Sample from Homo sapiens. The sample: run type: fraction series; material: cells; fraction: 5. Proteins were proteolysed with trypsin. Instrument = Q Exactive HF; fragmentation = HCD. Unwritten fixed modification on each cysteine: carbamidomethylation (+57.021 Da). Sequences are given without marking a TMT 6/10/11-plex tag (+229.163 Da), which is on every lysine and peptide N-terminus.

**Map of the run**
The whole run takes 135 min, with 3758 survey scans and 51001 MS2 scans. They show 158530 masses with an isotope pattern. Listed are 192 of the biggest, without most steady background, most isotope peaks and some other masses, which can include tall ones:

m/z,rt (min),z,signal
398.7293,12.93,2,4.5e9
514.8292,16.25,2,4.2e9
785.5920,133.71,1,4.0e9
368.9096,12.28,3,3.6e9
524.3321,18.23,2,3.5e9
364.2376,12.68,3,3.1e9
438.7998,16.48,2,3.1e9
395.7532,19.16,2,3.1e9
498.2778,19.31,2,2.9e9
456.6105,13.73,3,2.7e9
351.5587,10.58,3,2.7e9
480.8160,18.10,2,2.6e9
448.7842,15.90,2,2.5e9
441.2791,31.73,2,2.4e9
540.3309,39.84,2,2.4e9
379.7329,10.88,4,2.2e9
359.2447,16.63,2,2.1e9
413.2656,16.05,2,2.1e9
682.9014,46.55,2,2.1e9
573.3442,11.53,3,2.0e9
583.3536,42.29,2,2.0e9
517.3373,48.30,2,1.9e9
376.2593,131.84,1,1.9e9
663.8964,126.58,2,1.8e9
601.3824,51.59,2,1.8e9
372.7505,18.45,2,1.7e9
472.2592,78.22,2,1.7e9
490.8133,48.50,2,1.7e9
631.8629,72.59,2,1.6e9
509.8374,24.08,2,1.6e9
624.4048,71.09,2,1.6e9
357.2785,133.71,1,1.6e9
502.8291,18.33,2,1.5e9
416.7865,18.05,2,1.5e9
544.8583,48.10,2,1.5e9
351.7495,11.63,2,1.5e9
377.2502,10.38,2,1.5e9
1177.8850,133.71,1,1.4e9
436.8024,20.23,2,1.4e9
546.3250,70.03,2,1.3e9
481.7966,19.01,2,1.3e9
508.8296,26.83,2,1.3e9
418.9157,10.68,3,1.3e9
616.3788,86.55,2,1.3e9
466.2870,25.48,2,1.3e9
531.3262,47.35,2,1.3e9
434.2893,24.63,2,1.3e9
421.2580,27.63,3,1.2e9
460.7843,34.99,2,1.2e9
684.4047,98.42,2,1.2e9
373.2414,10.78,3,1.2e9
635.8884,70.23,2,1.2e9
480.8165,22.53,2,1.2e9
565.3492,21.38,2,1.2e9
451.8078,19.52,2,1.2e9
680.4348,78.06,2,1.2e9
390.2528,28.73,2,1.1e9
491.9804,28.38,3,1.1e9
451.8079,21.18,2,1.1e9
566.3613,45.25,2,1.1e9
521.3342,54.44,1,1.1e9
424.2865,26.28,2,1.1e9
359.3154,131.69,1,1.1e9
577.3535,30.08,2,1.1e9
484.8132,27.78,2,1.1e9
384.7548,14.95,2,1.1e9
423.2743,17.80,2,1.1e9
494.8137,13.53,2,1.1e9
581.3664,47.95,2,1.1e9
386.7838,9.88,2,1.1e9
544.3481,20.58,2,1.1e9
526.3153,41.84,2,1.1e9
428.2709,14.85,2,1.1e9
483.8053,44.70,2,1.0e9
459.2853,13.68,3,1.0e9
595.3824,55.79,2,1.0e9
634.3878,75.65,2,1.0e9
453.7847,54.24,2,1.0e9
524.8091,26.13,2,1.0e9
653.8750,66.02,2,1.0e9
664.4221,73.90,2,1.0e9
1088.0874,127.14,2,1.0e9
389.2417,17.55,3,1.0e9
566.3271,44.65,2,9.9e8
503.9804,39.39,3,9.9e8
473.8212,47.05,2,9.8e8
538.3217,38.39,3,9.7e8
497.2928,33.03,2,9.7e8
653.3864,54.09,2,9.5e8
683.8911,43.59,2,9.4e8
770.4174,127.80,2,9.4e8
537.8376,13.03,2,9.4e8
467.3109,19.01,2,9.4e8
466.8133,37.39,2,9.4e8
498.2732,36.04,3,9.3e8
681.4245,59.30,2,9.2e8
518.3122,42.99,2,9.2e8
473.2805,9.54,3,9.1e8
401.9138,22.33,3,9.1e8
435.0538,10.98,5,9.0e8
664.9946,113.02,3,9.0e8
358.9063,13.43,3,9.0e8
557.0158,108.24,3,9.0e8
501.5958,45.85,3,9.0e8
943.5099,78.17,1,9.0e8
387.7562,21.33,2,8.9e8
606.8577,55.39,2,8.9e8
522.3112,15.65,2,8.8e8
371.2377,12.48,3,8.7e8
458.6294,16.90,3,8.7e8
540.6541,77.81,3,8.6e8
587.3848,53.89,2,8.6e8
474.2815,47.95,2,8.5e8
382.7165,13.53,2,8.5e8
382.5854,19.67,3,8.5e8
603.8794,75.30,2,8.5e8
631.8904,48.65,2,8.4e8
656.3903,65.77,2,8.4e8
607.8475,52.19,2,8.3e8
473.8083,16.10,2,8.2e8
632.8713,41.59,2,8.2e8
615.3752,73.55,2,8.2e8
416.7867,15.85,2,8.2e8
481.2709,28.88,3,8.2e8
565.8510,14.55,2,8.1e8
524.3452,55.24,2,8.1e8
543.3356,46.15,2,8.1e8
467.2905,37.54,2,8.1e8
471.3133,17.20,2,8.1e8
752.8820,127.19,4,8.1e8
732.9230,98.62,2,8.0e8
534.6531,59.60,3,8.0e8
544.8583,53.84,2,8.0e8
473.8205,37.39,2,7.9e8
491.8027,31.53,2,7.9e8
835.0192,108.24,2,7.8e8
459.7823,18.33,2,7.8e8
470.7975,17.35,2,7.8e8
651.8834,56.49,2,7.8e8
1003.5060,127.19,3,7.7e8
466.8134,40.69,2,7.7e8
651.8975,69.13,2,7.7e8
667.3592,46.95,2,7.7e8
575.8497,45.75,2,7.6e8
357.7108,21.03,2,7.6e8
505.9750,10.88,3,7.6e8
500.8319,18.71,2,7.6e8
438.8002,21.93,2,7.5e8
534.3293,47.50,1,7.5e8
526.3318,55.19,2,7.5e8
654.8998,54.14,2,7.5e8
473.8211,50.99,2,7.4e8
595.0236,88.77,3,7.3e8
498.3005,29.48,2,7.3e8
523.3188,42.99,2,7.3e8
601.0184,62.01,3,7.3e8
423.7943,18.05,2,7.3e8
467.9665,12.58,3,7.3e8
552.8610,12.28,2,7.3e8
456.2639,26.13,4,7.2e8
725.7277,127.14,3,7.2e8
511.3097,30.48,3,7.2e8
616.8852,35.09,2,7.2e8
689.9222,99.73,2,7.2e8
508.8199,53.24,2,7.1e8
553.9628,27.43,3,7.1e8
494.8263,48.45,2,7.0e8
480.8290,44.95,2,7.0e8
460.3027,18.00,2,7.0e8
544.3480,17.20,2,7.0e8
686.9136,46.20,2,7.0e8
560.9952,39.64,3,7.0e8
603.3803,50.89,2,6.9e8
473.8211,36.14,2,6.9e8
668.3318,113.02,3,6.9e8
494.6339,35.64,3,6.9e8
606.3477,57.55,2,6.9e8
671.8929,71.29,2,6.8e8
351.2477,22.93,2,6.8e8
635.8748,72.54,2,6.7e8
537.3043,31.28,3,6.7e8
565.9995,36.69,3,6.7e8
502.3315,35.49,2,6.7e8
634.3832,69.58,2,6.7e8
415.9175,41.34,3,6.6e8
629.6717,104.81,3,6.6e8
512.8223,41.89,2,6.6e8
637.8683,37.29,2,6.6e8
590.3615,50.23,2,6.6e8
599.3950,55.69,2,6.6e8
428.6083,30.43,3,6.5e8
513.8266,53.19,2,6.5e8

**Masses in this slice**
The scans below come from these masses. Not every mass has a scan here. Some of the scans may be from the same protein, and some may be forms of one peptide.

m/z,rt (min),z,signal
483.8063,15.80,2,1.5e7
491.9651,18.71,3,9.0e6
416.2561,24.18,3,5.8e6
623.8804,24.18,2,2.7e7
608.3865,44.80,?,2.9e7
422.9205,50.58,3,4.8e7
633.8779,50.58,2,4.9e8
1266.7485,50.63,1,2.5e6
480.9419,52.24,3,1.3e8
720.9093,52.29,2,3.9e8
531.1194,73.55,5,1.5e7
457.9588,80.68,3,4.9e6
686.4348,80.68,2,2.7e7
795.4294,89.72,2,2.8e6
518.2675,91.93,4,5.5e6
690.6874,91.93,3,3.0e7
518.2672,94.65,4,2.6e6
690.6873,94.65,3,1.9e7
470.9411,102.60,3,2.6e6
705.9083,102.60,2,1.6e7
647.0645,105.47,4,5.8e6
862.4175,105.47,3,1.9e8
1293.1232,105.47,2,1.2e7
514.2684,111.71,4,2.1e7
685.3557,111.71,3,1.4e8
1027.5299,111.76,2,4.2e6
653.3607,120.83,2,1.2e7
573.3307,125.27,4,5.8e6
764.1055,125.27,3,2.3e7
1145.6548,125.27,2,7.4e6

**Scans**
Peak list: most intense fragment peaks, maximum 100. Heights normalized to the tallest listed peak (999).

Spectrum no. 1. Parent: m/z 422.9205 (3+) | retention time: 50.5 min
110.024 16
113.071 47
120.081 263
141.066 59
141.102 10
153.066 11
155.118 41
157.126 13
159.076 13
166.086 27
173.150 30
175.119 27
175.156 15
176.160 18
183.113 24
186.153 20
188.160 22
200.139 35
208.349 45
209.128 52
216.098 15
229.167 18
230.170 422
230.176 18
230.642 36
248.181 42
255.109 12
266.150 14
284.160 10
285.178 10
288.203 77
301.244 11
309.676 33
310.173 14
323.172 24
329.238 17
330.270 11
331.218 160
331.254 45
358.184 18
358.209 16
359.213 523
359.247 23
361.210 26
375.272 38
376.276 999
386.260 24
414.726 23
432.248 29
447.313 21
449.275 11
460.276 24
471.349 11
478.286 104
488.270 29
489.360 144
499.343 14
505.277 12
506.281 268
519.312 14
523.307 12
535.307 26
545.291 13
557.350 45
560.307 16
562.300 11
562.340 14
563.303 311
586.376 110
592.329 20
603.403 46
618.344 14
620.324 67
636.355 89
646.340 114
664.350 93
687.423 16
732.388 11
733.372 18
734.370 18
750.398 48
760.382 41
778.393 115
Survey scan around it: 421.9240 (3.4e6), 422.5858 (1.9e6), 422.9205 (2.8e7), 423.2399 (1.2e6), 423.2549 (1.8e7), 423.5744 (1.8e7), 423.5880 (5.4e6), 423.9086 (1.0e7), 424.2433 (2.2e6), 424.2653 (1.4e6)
Interpreted peaks:
mz,ion
376.276,y1
489.360,y2
603.403,y3
359.213,b1
506.281,b2
563.303,b3
664.350,b4
778.393,b5
359.247,y1-17
471.349,y2-18
586.376,y3-17
687.423,y4-17
488.270,b2-18
545.291,b3-18
646.340,b4-18
760.382,b5-18
331.218,a1
478.286,a2
535.307,a3
636.355,a4
750.398,a5
141.066,int. GT-18
159.076,int. GT
216.098,int. TN
120.081,immonium F
230.170,cleaved tag
Putative peptide: EFGTNIK (almost certain)
Protein: Endoplasmin (HSP90B1, P14625) (or a close relative)

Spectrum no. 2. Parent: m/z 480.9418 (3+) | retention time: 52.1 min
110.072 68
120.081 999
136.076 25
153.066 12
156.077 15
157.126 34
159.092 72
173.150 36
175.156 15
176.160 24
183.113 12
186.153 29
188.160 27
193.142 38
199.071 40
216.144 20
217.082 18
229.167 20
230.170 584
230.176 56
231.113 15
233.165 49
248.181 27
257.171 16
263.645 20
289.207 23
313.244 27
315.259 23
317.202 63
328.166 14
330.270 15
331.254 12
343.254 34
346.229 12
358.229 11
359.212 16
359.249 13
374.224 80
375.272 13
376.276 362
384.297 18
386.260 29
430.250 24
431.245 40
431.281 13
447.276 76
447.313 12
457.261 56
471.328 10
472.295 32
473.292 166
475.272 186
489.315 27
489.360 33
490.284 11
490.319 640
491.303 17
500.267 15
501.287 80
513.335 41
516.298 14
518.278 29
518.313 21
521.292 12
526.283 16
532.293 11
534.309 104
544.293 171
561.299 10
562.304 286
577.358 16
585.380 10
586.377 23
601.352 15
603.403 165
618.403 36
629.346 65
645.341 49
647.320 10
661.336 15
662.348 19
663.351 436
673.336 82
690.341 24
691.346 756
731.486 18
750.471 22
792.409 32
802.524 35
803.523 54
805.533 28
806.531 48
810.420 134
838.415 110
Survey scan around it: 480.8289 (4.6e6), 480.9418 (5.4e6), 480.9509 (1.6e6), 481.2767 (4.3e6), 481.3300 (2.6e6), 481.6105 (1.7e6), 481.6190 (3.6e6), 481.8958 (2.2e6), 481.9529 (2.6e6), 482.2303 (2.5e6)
Interpreted peaks:
mz,ion
376.276,y1
490.319,y2
603.403,y3
750.471,y4
317.202,b1
374.224,b2
475.272,b3
562.304,b4
691.346,b5
838.415,b6
359.249,y1-17
473.292,y2-17
586.377,y3-17
457.261,b3-18
544.293,b4-18
673.336,b5-18
289.207,a1
346.229,a2
447.276,a3
534.309,a4
663.351,a5
810.420,a6
199.071,int. SE-18
217.082,int. SE
120.081,immonium F
230.170,cleaved tag
Putative peptide: SGTSEFLNK (almost certain)
Protein: Endoplasmin (HSP90B1, P14625)

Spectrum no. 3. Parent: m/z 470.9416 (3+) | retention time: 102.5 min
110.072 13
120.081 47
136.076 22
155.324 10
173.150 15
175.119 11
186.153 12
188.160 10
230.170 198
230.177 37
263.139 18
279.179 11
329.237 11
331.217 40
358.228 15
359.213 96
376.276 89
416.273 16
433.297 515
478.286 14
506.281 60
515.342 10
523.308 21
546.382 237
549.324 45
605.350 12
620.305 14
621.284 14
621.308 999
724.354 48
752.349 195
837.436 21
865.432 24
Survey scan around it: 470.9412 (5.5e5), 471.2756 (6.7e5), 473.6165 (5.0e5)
Interpreted peaks:
mz,ion
376.276,y1
433.297,y2
546.382,y3
359.213,b1
506.281,b2
621.308,b3
752.349,b4
865.432,b5
416.273,y2-17
331.217,a1
478.286,a2
724.354,a4
837.436,a5
120.081,immonium F
230.170,cleaved tag
Putative peptide: EFDMILGK (almost certain)
Protein: Nuclear pore complex protein Nup93 (NUP93, Q8N1F7)

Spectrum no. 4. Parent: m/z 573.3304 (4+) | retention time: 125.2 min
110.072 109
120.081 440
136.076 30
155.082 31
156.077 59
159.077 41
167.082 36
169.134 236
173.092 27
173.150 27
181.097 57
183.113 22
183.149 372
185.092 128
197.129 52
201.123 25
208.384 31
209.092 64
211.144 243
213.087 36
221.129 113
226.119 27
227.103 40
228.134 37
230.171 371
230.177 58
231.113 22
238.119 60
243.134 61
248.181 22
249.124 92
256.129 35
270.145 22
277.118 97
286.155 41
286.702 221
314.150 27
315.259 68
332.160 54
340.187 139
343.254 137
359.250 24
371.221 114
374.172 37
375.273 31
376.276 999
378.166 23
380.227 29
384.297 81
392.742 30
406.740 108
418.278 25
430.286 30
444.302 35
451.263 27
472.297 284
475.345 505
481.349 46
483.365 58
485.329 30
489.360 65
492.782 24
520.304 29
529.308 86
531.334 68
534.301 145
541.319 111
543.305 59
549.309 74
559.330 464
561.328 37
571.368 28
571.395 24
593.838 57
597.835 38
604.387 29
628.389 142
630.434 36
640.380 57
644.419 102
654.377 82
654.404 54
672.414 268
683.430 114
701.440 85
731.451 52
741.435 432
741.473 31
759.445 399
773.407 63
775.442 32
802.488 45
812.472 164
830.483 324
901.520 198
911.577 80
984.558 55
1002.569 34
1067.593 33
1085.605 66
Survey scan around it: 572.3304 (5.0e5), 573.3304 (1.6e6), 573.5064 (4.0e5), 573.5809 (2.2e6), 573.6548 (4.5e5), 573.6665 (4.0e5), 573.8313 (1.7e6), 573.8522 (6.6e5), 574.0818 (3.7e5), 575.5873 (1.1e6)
Interpreted peaks:
mz,ion
376.276,y1
475.345,y2
286.702,y3^2
701.440,y4
911.577,y6
343.254,b1
472.297,b2
559.330,b3
672.414,b4
759.445,b5
830.483,b6
901.520,b7
1002.569,b8
359.250,y1-17
683.430,y4-18
541.319,b3-18
654.404,b4-18
741.435,b5-18
812.472,b6-18
984.558,b8-18
1085.605,b9-18
315.259,a1
444.302,a2
531.334,a3
644.419,a4
731.451,a5
802.488,a6
155.082,int. AT-18
159.077,int. SA
169.134,int. PV-28
173.092,int. AT
183.113,int. SL-18
183.149,int. PL-28
197.129,int. PV
201.123,int. SL
209.092,int. EP-18
211.144,int. PL
221.129,int. TF-28
227.103,int. EP
231.113,int. TF-18
243.134,int. LE
249.124,int. TF
277.118,int. FE
340.187,int. EPL
374.172,int. FEP
378.166,int. TFE
120.081,immonium F
230.171,cleaved tag
Putative peptide: LESLSAATTFEPLEPVK (almost certain)
Protein: Nuclear pore complex protein Nup93 (NUP93, Q8N1F7)

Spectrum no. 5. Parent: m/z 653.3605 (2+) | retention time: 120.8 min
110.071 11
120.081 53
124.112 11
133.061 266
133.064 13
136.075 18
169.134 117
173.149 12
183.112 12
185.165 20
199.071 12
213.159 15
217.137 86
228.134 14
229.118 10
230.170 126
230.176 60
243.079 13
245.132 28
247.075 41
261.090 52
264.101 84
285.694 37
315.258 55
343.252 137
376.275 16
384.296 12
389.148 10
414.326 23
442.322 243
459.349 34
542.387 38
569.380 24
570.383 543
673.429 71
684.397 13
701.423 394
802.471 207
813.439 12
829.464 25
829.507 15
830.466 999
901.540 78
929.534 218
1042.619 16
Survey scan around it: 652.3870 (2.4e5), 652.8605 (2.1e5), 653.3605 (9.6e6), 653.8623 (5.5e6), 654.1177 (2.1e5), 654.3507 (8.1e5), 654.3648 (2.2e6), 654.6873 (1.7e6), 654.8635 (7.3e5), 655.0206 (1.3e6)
Interpreted peaks:
mz,ion
133.061,y1
264.101,y2
343.252,b1
442.322,b2
570.383,b3
701.423,b4
830.466,b5
929.534,b6
1042.619,b7
247.075,y2-17
684.397,b4-17
813.439,b5-17
315.258,a1
414.326,a2
542.387,a3
673.429,a4
802.471,a5
901.540,a6
185.165,int. VL-28
213.159,int. VL
217.137,int. LM-28
228.134,int. VQ
229.118,int. EV
243.079,int. ME-18
245.132,int. LM
261.090,int. ME
389.148,int. QME
230.170,cleaved tag
Putative peptide: LVQMEVLMN (almost certain)
Protein: Nuclear pore complex protein Nup93 (NUP93, Q8N1F7)

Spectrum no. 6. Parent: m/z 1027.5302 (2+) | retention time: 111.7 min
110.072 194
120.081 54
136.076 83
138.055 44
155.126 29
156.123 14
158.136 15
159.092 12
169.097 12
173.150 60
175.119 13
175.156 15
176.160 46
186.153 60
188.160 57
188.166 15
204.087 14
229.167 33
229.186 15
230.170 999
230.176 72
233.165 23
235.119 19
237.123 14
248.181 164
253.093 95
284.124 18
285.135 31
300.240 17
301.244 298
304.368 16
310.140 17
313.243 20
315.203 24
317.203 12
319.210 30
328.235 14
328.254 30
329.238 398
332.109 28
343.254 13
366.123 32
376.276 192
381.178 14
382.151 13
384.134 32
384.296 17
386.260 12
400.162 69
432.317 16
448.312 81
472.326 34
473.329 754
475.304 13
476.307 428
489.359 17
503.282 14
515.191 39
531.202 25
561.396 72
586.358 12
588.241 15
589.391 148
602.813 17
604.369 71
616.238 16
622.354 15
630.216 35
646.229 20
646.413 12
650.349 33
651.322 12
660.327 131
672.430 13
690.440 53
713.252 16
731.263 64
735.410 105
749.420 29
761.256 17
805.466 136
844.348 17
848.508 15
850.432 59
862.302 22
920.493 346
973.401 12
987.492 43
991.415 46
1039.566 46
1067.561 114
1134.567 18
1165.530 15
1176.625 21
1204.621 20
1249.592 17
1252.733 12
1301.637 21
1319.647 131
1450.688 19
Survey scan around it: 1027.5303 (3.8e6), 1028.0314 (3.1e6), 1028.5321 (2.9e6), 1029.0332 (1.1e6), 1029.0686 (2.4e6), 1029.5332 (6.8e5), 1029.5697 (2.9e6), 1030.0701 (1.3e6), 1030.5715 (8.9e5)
Interpreted peaks:
mz,ion
376.276,y1
473.329,y2
604.369,y3
735.410,y4
850.432,y5
987.492,y6
1134.567,y7
1249.592,y8
329.238,b1
476.307,b2
589.391,b3
690.440,b4
805.466,b5
920.493,b6
1067.561,b7
1204.621,b8
602.813,b8^2
1319.647,b9
660.327,b9^2
1450.688,b10
586.358,y3-18
672.430,b4-18
1301.637,b9-18
651.322,b9-18^2
301.244,a1
448.312,a2
561.396,a3
1039.566,a7
1176.625,a8
253.093,int. HD
285.135,int. FH
332.109,int. TDD
384.134,int. HDM
400.162,int. DFH
515.191,int. DDFH
531.202,int. FHDM
110.072,immonium H
120.081,immonium F
230.170,cleaved tag
Putative peptide: VFITDDFHDMMPK (almost certain)
Protein: Endoplasmin (HSP90B1, P14625)

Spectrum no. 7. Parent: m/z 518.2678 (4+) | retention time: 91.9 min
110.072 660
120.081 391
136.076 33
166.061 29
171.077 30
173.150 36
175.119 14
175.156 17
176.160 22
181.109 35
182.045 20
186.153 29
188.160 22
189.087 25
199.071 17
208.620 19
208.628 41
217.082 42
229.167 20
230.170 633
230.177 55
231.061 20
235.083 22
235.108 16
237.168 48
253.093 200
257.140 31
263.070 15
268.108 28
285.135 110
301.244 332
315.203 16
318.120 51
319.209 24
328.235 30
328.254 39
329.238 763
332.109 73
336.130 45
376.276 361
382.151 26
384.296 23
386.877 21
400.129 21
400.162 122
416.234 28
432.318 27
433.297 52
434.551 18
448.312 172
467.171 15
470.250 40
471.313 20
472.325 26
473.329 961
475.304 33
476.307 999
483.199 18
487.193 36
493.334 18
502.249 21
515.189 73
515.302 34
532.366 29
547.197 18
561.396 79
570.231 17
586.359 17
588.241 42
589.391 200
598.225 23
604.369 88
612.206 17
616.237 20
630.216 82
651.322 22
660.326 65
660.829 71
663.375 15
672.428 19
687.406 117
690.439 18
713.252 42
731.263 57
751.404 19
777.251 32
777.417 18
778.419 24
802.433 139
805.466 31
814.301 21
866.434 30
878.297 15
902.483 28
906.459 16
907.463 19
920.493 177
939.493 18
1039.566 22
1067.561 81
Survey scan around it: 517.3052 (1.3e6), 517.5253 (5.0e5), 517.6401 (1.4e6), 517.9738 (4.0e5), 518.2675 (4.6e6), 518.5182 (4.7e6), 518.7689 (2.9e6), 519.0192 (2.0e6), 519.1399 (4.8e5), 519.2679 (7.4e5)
Compared with scan 6, the neutral mass is about 16.00 Da heavier. Recurring here: scan 6's b4, b5, b6, b7, b9^2, y1, y2 and y3. Shifted by that mass: scan 6's y4 to 751.404, y5 to 866.434.
Interpreted peaks:
mz,ion
376.276,y1
473.329,y2
237.168,y2^2
604.369,y3
751.404,y4
866.434,y5
502.249,y6^2
329.238,b1
476.307,b2
589.391,b3
690.439,b4
805.466,b5
920.493,b6
1067.561,b7
660.326,b9^2
586.359,y3-18
687.406,y4-64
802.433,y5-64
939.493,y6-64
470.250,y6-64^2
672.428,b4-18
902.483,b6-18
651.322,b9-18^2
301.244,a1
448.312,a2
561.396,a3
1039.566,a7
189.087,int. TD-28
199.071,int. TD-18
217.082,int. TD
231.061,int. DD
253.093,int. HD
257.140,int. FH-28
263.070,int. DM(ox)
285.135,int. FH
332.109,int. TDD
400.129,int. HDM(ox)
400.162,int. DFH
515.189,int. DDFH
547.197,int. FHDM(ox)
110.072,immonium H
120.081,immonium F
230.170,cleaved tag
660.829,b9^2 13C
Putative peptide: VFITDDFHDM(ox)MPK (almost certain)
Protein: Endoplasmin (HSP90B1, P14625)

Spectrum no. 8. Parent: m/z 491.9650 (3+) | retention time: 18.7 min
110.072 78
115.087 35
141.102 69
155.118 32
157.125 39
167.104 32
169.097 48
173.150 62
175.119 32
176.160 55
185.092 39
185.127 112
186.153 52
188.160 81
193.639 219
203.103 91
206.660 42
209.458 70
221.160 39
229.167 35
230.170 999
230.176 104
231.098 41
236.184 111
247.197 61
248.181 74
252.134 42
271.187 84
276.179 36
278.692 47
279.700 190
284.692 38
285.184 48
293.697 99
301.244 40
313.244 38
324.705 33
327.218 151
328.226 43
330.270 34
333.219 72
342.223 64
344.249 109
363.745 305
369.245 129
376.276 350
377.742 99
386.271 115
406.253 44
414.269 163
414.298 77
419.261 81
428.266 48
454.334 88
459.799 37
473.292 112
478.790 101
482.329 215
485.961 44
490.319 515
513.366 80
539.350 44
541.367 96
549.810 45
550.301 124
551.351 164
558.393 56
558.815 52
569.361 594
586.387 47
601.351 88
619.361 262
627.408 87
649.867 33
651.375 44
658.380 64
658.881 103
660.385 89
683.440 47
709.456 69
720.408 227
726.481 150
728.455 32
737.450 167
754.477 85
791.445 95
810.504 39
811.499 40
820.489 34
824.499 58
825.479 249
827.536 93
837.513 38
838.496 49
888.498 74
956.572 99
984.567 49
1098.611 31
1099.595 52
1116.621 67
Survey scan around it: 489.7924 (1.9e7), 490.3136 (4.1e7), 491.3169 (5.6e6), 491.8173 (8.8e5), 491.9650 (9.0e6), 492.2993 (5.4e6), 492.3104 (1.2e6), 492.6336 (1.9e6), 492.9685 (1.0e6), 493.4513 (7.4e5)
Interpreted peaks:
mz,ion
376.276,y1
490.319,y2
619.361,y3
720.408,y4
791.445,y5
888.498,y6
386.271,b1
193.639,b1^2
586.387,b3
293.697,b3^2
683.440,b4
342.223,b4^2
754.477,b5
377.742,b5^2
428.266,b6^2
984.567,b7
1098.611,b8
549.810,b8^2
473.292,y2-17
601.351,y3-18
482.329,b2-17
569.361,b3-17
284.692,b3-18^2
285.184,b3-17^2
333.219,b4-18^2
737.450,b5-17
837.513,b6-18
838.496,b6-17
419.261,b6-18^2
558.393,a3
726.481,a5
956.572,a7
485.961,precursor-18^3
230.170,cleaved tag
Putative peptide: RLSPATENK (almost certain)
Protein: Nuclear pore complex protein Nup93 (NUP93, Q8N1F7)

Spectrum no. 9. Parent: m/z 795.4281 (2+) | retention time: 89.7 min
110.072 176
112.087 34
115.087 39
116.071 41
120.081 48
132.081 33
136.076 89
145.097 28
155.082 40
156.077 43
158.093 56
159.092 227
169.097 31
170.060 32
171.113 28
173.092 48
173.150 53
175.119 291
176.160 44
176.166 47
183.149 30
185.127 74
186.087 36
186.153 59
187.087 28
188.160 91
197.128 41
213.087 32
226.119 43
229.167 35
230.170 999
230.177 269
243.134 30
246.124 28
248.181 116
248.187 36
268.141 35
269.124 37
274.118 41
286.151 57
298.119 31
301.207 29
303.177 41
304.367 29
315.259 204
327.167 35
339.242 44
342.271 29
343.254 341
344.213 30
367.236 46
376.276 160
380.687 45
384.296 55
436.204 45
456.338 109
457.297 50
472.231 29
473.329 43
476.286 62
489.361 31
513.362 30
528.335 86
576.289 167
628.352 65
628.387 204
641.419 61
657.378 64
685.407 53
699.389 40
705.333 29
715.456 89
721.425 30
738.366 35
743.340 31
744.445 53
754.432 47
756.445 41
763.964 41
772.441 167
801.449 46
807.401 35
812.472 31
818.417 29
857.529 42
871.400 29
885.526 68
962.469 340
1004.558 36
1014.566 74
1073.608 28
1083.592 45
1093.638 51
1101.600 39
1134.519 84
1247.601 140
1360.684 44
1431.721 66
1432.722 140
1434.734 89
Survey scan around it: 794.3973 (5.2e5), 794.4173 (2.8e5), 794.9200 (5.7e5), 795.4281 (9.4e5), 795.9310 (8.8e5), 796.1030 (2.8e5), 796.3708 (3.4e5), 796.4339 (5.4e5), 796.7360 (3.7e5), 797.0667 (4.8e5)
Interpreted peaks:
mz,ion
175.119,y1
303.177,y2
576.289,y4
705.333,y5
818.417,y6
962.469,y8
1134.519,y10
1247.601,y11
343.254,b1
456.338,b2
513.362,b3
628.387,b4
685.407,b5
772.441,b6
885.526,b7
1014.566,b8
1101.600,b9
158.093,y1-17
286.151,y2-17
472.231,y3-17
754.432,b6-18
1083.592,b9-18
315.259,a1
744.445,a6
857.529,a7
1073.608,a9
112.087,immonium R-17
159.092,immonium W
230.170,cleaved tag
Putative peptide: LLGDGSLESWQR (almost certain)
Protein: Unconventional myosin-XVB (MYO15B, Q96JP2)

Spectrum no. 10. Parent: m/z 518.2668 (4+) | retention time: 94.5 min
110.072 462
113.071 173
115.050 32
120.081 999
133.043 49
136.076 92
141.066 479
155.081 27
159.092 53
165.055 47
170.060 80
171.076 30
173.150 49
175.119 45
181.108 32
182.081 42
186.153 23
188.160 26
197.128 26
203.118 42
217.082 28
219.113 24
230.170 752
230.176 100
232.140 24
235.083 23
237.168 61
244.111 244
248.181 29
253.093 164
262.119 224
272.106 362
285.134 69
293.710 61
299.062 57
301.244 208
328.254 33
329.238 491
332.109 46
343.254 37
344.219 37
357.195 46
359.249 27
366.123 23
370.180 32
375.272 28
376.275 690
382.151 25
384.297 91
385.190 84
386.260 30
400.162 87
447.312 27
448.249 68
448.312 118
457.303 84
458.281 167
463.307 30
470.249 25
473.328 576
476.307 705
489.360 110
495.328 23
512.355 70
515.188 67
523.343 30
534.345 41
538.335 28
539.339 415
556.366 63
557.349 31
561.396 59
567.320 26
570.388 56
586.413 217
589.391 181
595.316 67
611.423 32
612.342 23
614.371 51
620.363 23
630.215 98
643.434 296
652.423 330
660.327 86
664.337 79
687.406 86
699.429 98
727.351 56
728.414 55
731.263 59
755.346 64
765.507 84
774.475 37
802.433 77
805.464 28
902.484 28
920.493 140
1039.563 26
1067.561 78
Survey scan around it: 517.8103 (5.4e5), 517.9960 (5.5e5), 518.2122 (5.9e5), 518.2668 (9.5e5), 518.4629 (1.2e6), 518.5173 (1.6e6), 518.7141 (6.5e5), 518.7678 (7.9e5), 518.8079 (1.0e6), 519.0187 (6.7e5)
Same precursor as scan 7, but 3 min later. A modification may sit on another residue here, which would move the fragments between the two sites. Recurring here: scan 7's b3, b5, b6, b7, b9^2, y1, y2 and y2^2.
Interpreted peaks:
mz,ion
376.275,y1
473.328,y2
237.168,y2^2
620.363,y3
329.238,b1
476.307,b2
589.391,b3
805.464,b5
920.493,b6
1067.561,b7
660.327,b9^2
359.249,y1-17
556.366,y3-64
687.406,y4-64
802.433,y5-64
902.484,b6-18
301.244,a1
448.312,a2
561.396,a3
1039.563,a7
217.082,int. TD
253.093,int. HD
285.134,int. FH
332.109,int. TDD
400.162,int. DFH
515.188,int. DDFH
110.072,immonium H
120.081,immonium F
230.170,cleaved tag
Putative peptide: VFITDDFHDMM(ox)PK (highly likely) or VFITDDFHDM(ox)MPK (less likely)
Positional isomers that this scan does not fully resolve.
Protein: Endoplasmin (HSP90B1, P14625)

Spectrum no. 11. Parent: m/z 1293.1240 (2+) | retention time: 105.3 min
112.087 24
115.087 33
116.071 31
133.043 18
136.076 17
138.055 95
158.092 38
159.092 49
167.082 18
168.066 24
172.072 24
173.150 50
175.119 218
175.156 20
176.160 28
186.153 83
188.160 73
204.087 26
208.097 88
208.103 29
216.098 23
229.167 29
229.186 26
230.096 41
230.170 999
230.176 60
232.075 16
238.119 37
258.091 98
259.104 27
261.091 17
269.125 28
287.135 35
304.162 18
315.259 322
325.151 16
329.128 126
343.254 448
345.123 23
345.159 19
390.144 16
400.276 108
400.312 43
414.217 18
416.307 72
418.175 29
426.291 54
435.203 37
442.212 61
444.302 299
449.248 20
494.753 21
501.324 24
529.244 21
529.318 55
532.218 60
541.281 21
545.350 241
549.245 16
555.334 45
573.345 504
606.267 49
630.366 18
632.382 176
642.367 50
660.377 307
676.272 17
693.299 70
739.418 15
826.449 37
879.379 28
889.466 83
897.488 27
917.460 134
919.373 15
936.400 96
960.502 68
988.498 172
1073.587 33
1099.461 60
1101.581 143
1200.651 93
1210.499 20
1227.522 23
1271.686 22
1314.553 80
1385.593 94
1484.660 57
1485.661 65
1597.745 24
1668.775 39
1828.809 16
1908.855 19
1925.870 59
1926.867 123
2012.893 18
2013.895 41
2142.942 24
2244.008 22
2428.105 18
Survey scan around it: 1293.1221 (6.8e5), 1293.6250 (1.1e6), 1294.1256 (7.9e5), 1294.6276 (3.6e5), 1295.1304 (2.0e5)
Interpreted peaks:
mz,ion
175.119,y1
304.162,y2
435.203,y3
549.245,y4
606.267,y5
693.299,y6
879.379,y7
936.400,y8
1099.461,y9
1227.522,y10
1314.553,y11
1385.593,y12
1484.660,y13
1597.745,y14
1668.775,y15
1828.809,y16
1925.870,y17
2012.893,y18
343.254,b1
444.302,b2
573.345,b3
660.377,b4
917.460,b6
988.498,b7
1101.581,b8
1200.651,b9
1271.686,b10
158.092,y1-17
287.135,y2-17
418.175,y3-17
532.218,y4-17
676.272,y6-17
919.373,y8-17
1210.499,y10-17
426.291,b2-18
555.334,b3-18
642.367,b4-18
739.418,b5-18
315.259,a1
416.307,a2
545.350,a3
632.382,a4
889.466,a6
960.502,a7
1073.587,a8
172.072,int. GN
216.098,int. SQ
230.096,int. PC-28
232.075,int. CA
258.091,int. PC
259.104,int. SGN
261.091,int. ME
329.128,int. PCA
345.123,int. SPC
345.159,int. CAL
390.144,int. SGNM
442.212,int. PCAL
541.281,int. PCALV
112.087,immonium R-17
133.043,immonium C(cam)
136.076,immonium Y
159.092,immonium W
230.170,cleaved tag
1485.661,y13 13C
1926.867,y17 13C
2013.895,y18 13C
Putative peptide: LTESPCALVASQYGWSGNMER (almost certain)
Protein: Endoplasmin (HSP90B1, P14625)

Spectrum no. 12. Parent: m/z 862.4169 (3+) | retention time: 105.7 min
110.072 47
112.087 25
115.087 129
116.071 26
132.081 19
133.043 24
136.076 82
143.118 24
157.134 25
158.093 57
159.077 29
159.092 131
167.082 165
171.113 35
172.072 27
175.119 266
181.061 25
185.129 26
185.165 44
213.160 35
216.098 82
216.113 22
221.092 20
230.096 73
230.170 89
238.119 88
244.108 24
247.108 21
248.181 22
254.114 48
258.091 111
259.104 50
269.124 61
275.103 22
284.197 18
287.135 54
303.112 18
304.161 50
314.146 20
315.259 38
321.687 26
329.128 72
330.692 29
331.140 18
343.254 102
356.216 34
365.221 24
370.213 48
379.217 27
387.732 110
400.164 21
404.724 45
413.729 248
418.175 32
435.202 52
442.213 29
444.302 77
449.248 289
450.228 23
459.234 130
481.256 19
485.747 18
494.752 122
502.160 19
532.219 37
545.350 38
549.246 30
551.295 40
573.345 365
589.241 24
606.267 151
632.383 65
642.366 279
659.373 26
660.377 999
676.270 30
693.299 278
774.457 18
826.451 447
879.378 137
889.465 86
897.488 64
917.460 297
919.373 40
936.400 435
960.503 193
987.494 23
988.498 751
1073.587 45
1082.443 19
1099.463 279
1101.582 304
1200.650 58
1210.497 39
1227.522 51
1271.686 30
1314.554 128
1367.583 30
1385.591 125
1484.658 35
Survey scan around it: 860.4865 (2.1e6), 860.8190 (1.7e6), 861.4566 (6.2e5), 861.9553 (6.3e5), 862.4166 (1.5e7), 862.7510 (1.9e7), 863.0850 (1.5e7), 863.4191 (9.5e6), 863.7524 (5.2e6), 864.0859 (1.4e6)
Same neutral mass as scan 11, at another charge and at about the same time. Shared peaks include scan 11's y6, y7, y8, y9, y10, y11, y12 and y13.
Interpreted peaks:
mz,ion
175.119,y1
304.161,y2
435.202,y3
549.246,y4
606.267,y5
693.299,y6
879.378,y7
936.400,y8
1099.463,y9
1227.522,y10
1314.554,y11
1385.591,y12
1484.658,y13
343.254,b1
444.302,b2
573.345,b3
660.377,b4
917.460,b6
988.498,b7
1101.582,b8
1200.650,b9
1271.686,b10
158.093,y1-17
287.135,y2-17
418.175,y3-17
532.219,y4-17
589.241,y5-17
676.270,y6-17
919.373,y8-17
1082.443,y9-17
1210.497,y10-17
1367.583,y12-18
642.366,b4-18
315.259,a1
545.350,a3
632.383,a4
889.465,a6
960.503,a7
1073.587,a8
143.118,int. VA-28
157.134,int. AL-28
159.077,int. AS
171.113,int. VA
172.072,int. GN
185.129,int. AL
185.165,int. LV-28
213.160,int. LV
216.098,int. SQ
216.113,int. GW-28
221.092,int. YG
230.096,int. PC-28
244.108,int. GW
258.091,int. PC
259.104,int. SGN
284.197,int. ALV
303.112,int. GNM
329.128,int. PCA
331.140,int. GWS
442.213,int. PCAL
112.087,immonium R-17
133.043,immonium C(cam)
136.076,immonium Y
159.092,immonium W
230.170,cleaved tag
Putative peptide: LTESPCALVASQYGWSGNMER (almost certain)
Protein: Endoplasmin (HSP90B1, P14625)

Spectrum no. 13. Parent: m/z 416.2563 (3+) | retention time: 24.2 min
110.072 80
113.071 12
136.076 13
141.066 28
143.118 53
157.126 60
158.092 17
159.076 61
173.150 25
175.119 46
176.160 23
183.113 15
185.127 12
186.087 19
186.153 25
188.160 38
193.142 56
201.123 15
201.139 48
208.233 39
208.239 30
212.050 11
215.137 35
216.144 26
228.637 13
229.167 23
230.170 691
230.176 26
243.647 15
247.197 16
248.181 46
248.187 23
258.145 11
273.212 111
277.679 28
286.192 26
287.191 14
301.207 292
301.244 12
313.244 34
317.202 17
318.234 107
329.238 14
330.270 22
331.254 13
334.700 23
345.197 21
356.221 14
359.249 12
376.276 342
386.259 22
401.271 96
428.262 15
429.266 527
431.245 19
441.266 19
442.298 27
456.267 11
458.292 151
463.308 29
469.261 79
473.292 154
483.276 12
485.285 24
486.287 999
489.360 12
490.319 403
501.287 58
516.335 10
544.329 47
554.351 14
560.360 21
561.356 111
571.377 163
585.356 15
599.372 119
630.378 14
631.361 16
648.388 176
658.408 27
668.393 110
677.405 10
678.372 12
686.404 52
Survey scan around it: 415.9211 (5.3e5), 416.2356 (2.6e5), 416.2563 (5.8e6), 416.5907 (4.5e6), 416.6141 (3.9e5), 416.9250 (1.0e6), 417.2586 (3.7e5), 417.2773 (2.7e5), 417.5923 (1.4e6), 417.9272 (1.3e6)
Interpreted peaks:
mz,ion
376.276,y1
490.319,y2
561.356,y3
648.388,y4
301.207,b1
429.266,b2
486.287,b3
599.372,b4
686.404,b5
359.249,y1-17
473.292,y2-17
544.329,y3-17
630.378,y4-18
631.361,y4-17
469.261,b3-17
668.393,b5-18
273.212,a1
401.271,a2
458.292,a3
571.377,a4
658.408,a5
141.066,int. SA-18
158.092,int. QG-28
159.076,int. SA
183.113,int. IS-18
186.087,int. QG
201.123,int. IS
258.145,int. GIS
230.170,cleaved tag
Putative peptide: AQGISANK (almost certain)
Protein: Nuclear pore complex protein Nup93 (NUP93, Q8N1F7)

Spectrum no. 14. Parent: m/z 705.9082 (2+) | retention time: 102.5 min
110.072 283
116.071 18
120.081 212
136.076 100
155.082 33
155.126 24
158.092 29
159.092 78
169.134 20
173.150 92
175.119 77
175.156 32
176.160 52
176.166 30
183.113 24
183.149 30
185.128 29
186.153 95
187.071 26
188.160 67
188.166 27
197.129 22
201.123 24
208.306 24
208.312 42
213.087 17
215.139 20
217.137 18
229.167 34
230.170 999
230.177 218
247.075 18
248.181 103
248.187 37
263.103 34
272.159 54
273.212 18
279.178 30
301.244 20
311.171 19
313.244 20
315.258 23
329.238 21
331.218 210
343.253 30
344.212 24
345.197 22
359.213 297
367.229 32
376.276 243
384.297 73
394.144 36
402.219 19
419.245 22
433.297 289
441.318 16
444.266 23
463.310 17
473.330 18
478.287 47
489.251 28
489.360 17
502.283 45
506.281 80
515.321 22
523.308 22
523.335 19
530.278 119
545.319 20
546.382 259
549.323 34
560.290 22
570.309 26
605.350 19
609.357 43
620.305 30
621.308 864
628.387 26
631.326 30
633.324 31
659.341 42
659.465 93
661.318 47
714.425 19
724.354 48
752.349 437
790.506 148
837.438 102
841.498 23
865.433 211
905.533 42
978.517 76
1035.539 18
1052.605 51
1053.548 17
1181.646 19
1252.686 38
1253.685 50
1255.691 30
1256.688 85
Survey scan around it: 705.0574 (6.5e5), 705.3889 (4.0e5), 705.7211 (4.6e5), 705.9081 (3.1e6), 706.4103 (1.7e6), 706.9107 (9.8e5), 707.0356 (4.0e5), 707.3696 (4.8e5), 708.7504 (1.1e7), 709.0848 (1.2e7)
Same neutral mass as scan 3, at another charge and at about the same time. The peaks in common include that scan's b1, b2, b3, b4, b5, y1, y2 and y3.
Interpreted peaks:
mz,ion
376.276,y1
433.297,y2
546.382,y3
659.465,y4
790.506,y5
905.533,y6
1052.605,y7
359.213,b1
506.281,b2
621.308,b3
752.349,b4
865.433,b5
978.517,b6
1035.539,b7
444.266,y6-18^2
331.218,a1
478.287,a2
724.354,a4
837.438,a5
247.075,int. DM
263.103,int. FD
394.144,int. FDM
120.081,immonium F
230.170,cleaved tag
Putative peptide: EFDMILGK (almost certain)
Protein: Nuclear pore complex protein Nup93 (NUP93, Q8N1F7)

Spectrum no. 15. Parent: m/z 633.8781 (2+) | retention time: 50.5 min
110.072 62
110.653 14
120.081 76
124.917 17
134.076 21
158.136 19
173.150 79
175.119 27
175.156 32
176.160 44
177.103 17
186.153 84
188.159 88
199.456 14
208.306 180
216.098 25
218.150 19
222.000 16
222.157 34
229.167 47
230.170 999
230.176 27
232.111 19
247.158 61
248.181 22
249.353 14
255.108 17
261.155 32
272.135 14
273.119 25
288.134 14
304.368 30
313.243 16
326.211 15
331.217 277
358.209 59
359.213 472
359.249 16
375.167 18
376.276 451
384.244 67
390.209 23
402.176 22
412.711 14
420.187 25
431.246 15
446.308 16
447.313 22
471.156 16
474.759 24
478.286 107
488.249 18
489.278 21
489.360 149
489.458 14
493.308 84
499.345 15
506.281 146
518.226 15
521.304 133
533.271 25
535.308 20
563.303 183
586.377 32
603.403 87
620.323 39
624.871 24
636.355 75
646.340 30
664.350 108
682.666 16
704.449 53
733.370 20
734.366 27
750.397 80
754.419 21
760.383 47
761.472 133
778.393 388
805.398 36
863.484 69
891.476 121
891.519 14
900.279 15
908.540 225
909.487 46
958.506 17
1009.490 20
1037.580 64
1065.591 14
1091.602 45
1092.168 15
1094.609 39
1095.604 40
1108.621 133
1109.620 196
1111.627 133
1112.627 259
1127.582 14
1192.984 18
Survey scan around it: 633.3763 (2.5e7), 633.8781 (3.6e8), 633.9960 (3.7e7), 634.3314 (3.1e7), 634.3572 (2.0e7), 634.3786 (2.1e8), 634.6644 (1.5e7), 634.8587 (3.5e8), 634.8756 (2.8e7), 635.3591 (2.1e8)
The same neutral mass as scan 1, in a different charge state and at about the same time. The peaks in common include scan 1's b1, b2, b3, b4, b5, y1, y2 and y3.
Interpreted peaks:
mz,ion
376.276,y1
489.360,y2
603.403,y3
704.449,y4
761.472,y5
908.540,y6
359.213,b1
506.281,b2
563.303,b3
664.350,b4
778.393,b5
891.476,b6
359.249,y1-17
586.377,y3-17
891.519,y6-17
646.340,b4-18
760.383,b5-18
331.217,a1
478.286,a2
535.308,a3
636.355,a4
750.397,a5
863.484,a6
624.871,precursor-18^2
216.098,int. TN
255.108,int. GTN-18
273.119,int. GTN
420.187,int. FGTN
120.081,immonium F
230.170,cleaved tag
Putative peptide: EFGTNIK (almost certain)
Protein: Endoplasmin (HSP90B1, P14625) (or a close relative)
Likely co-fragmented peptide: PGHLQEGFGCVVTNR, charge 3, m/z 634.00; its peaks: y1 175.119, b2 384.244, y3 390.209, y4 489.278, b3 521.304, y7 805.398, y9 1009.490

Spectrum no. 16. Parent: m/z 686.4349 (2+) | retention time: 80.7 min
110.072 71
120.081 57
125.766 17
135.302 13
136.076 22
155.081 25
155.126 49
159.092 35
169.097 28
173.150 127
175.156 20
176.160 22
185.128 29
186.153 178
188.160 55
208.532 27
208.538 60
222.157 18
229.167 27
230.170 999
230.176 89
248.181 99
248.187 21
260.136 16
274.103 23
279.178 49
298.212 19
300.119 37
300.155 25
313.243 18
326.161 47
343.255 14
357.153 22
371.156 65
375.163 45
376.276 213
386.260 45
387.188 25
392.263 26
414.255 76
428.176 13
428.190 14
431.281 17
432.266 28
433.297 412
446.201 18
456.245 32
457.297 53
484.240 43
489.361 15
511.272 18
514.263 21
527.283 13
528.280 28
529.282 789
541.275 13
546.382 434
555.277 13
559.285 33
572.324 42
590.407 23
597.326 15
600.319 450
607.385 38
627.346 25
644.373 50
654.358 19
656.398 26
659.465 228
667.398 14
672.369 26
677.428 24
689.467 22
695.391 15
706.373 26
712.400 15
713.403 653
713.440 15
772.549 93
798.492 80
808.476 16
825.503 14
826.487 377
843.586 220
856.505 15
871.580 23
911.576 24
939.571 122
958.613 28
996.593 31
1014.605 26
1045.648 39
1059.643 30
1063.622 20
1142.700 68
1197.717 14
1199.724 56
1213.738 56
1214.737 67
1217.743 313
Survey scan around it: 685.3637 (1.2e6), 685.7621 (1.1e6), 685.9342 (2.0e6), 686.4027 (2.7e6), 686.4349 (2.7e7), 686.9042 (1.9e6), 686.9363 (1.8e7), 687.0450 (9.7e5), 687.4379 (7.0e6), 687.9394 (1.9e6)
Interpreted peaks:
mz,ion
376.276,y1
433.297,y2
546.382,y3
659.465,y4
772.549,y5
843.586,y6
958.613,y7
1045.648,y8
414.255,b2
529.282,b3
600.319,b4
713.403,b5
826.487,b6
939.571,b7
996.593,b8
511.272,b3-18
695.391,b5-18
808.476,b6-18
386.260,a2
572.324,a4
798.492,a6
911.576,a7
677.428,precursor-18^2
185.128,int. AL
274.103,int. SDA
298.212,int. ALI
300.155,int. DAL
387.188,int. SDAL
230.170,cleaved tag
Putative peptide: PSDALILGK (almost certain)
Protein: S-methyl-5'-thioadenosine phosphorylase (MTAP, Q13126)

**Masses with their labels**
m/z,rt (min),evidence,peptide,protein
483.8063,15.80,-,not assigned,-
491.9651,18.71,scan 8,RLSPATENK,NUP93
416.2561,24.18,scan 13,AQGISANK,NUP93
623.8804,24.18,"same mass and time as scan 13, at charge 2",AQGISANK,NUP93
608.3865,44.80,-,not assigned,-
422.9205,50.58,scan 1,EFGTNIK,HSP90B1 (or a close relative)
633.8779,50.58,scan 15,EFGTNIK,HSP90B1 (or a close relative)
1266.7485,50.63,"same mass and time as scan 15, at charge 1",EFGTNIK,HSP90B1 (or a close relative)
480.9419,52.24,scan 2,SGTSEFLNK,HSP90B1
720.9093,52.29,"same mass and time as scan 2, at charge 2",SGTSEFLNK,HSP90B1
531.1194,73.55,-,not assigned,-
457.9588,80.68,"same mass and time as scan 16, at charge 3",PSDALILGK,MTAP
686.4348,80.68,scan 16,PSDALILGK,MTAP
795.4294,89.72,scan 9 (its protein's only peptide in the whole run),LLGDGSLESWQR,MYO15B (rests on one peptide)
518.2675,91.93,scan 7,VFITDDFHDM(ox)MPK,HSP90B1
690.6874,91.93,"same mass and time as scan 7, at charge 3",VFITDDFHDM(ox)MPK,HSP90B1
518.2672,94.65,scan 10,VFITDDFHDMM(ox)PK (site uncertain),HSP90B1
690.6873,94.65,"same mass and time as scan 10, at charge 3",VFITDDFHDMM(ox)PK (site uncertain),HSP90B1
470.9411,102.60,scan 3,EFDMILGK,NUP93
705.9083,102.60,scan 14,EFDMILGK,NUP93
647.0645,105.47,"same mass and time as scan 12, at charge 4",LTESPCALVASQYGWSGNMER,HSP90B1
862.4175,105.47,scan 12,LTESPCALVASQYGWSGNMER,HSP90B1
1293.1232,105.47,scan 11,LTESPCALVASQYGWSGNMER,HSP90B1
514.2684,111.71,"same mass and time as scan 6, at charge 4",VFITDDFHDMMPK,HSP90B1
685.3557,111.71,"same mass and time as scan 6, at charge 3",VFITDDFHDMMPK,HSP90B1
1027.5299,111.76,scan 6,VFITDDFHDMMPK,HSP90B1
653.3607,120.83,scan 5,LVQMEVLMN,NUP93
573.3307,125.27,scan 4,LESLSAATTFEPLEPVK,NUP93
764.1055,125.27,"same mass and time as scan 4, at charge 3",LESLSAATTFEPLEPVK,NUP93
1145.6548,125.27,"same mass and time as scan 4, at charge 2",LESLSAATTFEPLEPVK,NUP93

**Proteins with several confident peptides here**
- Scans 1, 2, 6, 7, 10, 11, 12 and 15: 4 peptides of Endoplasmin (HSP90B1, P14625). These scans cover residues 169-177, 416-428, 487-493 and 640-660 of its 803 residues. 1 of the peptides could also come from a close relative.
- Scans 3, 4, 5, 8, 13 and 14: 5 peptides of Nuclear pore complex protein Nup93 (NUP93, Q8N1F7). These scans cover residues 78-94, 362-370, 579-586, 676-683 and 811-819 of its 819 residues.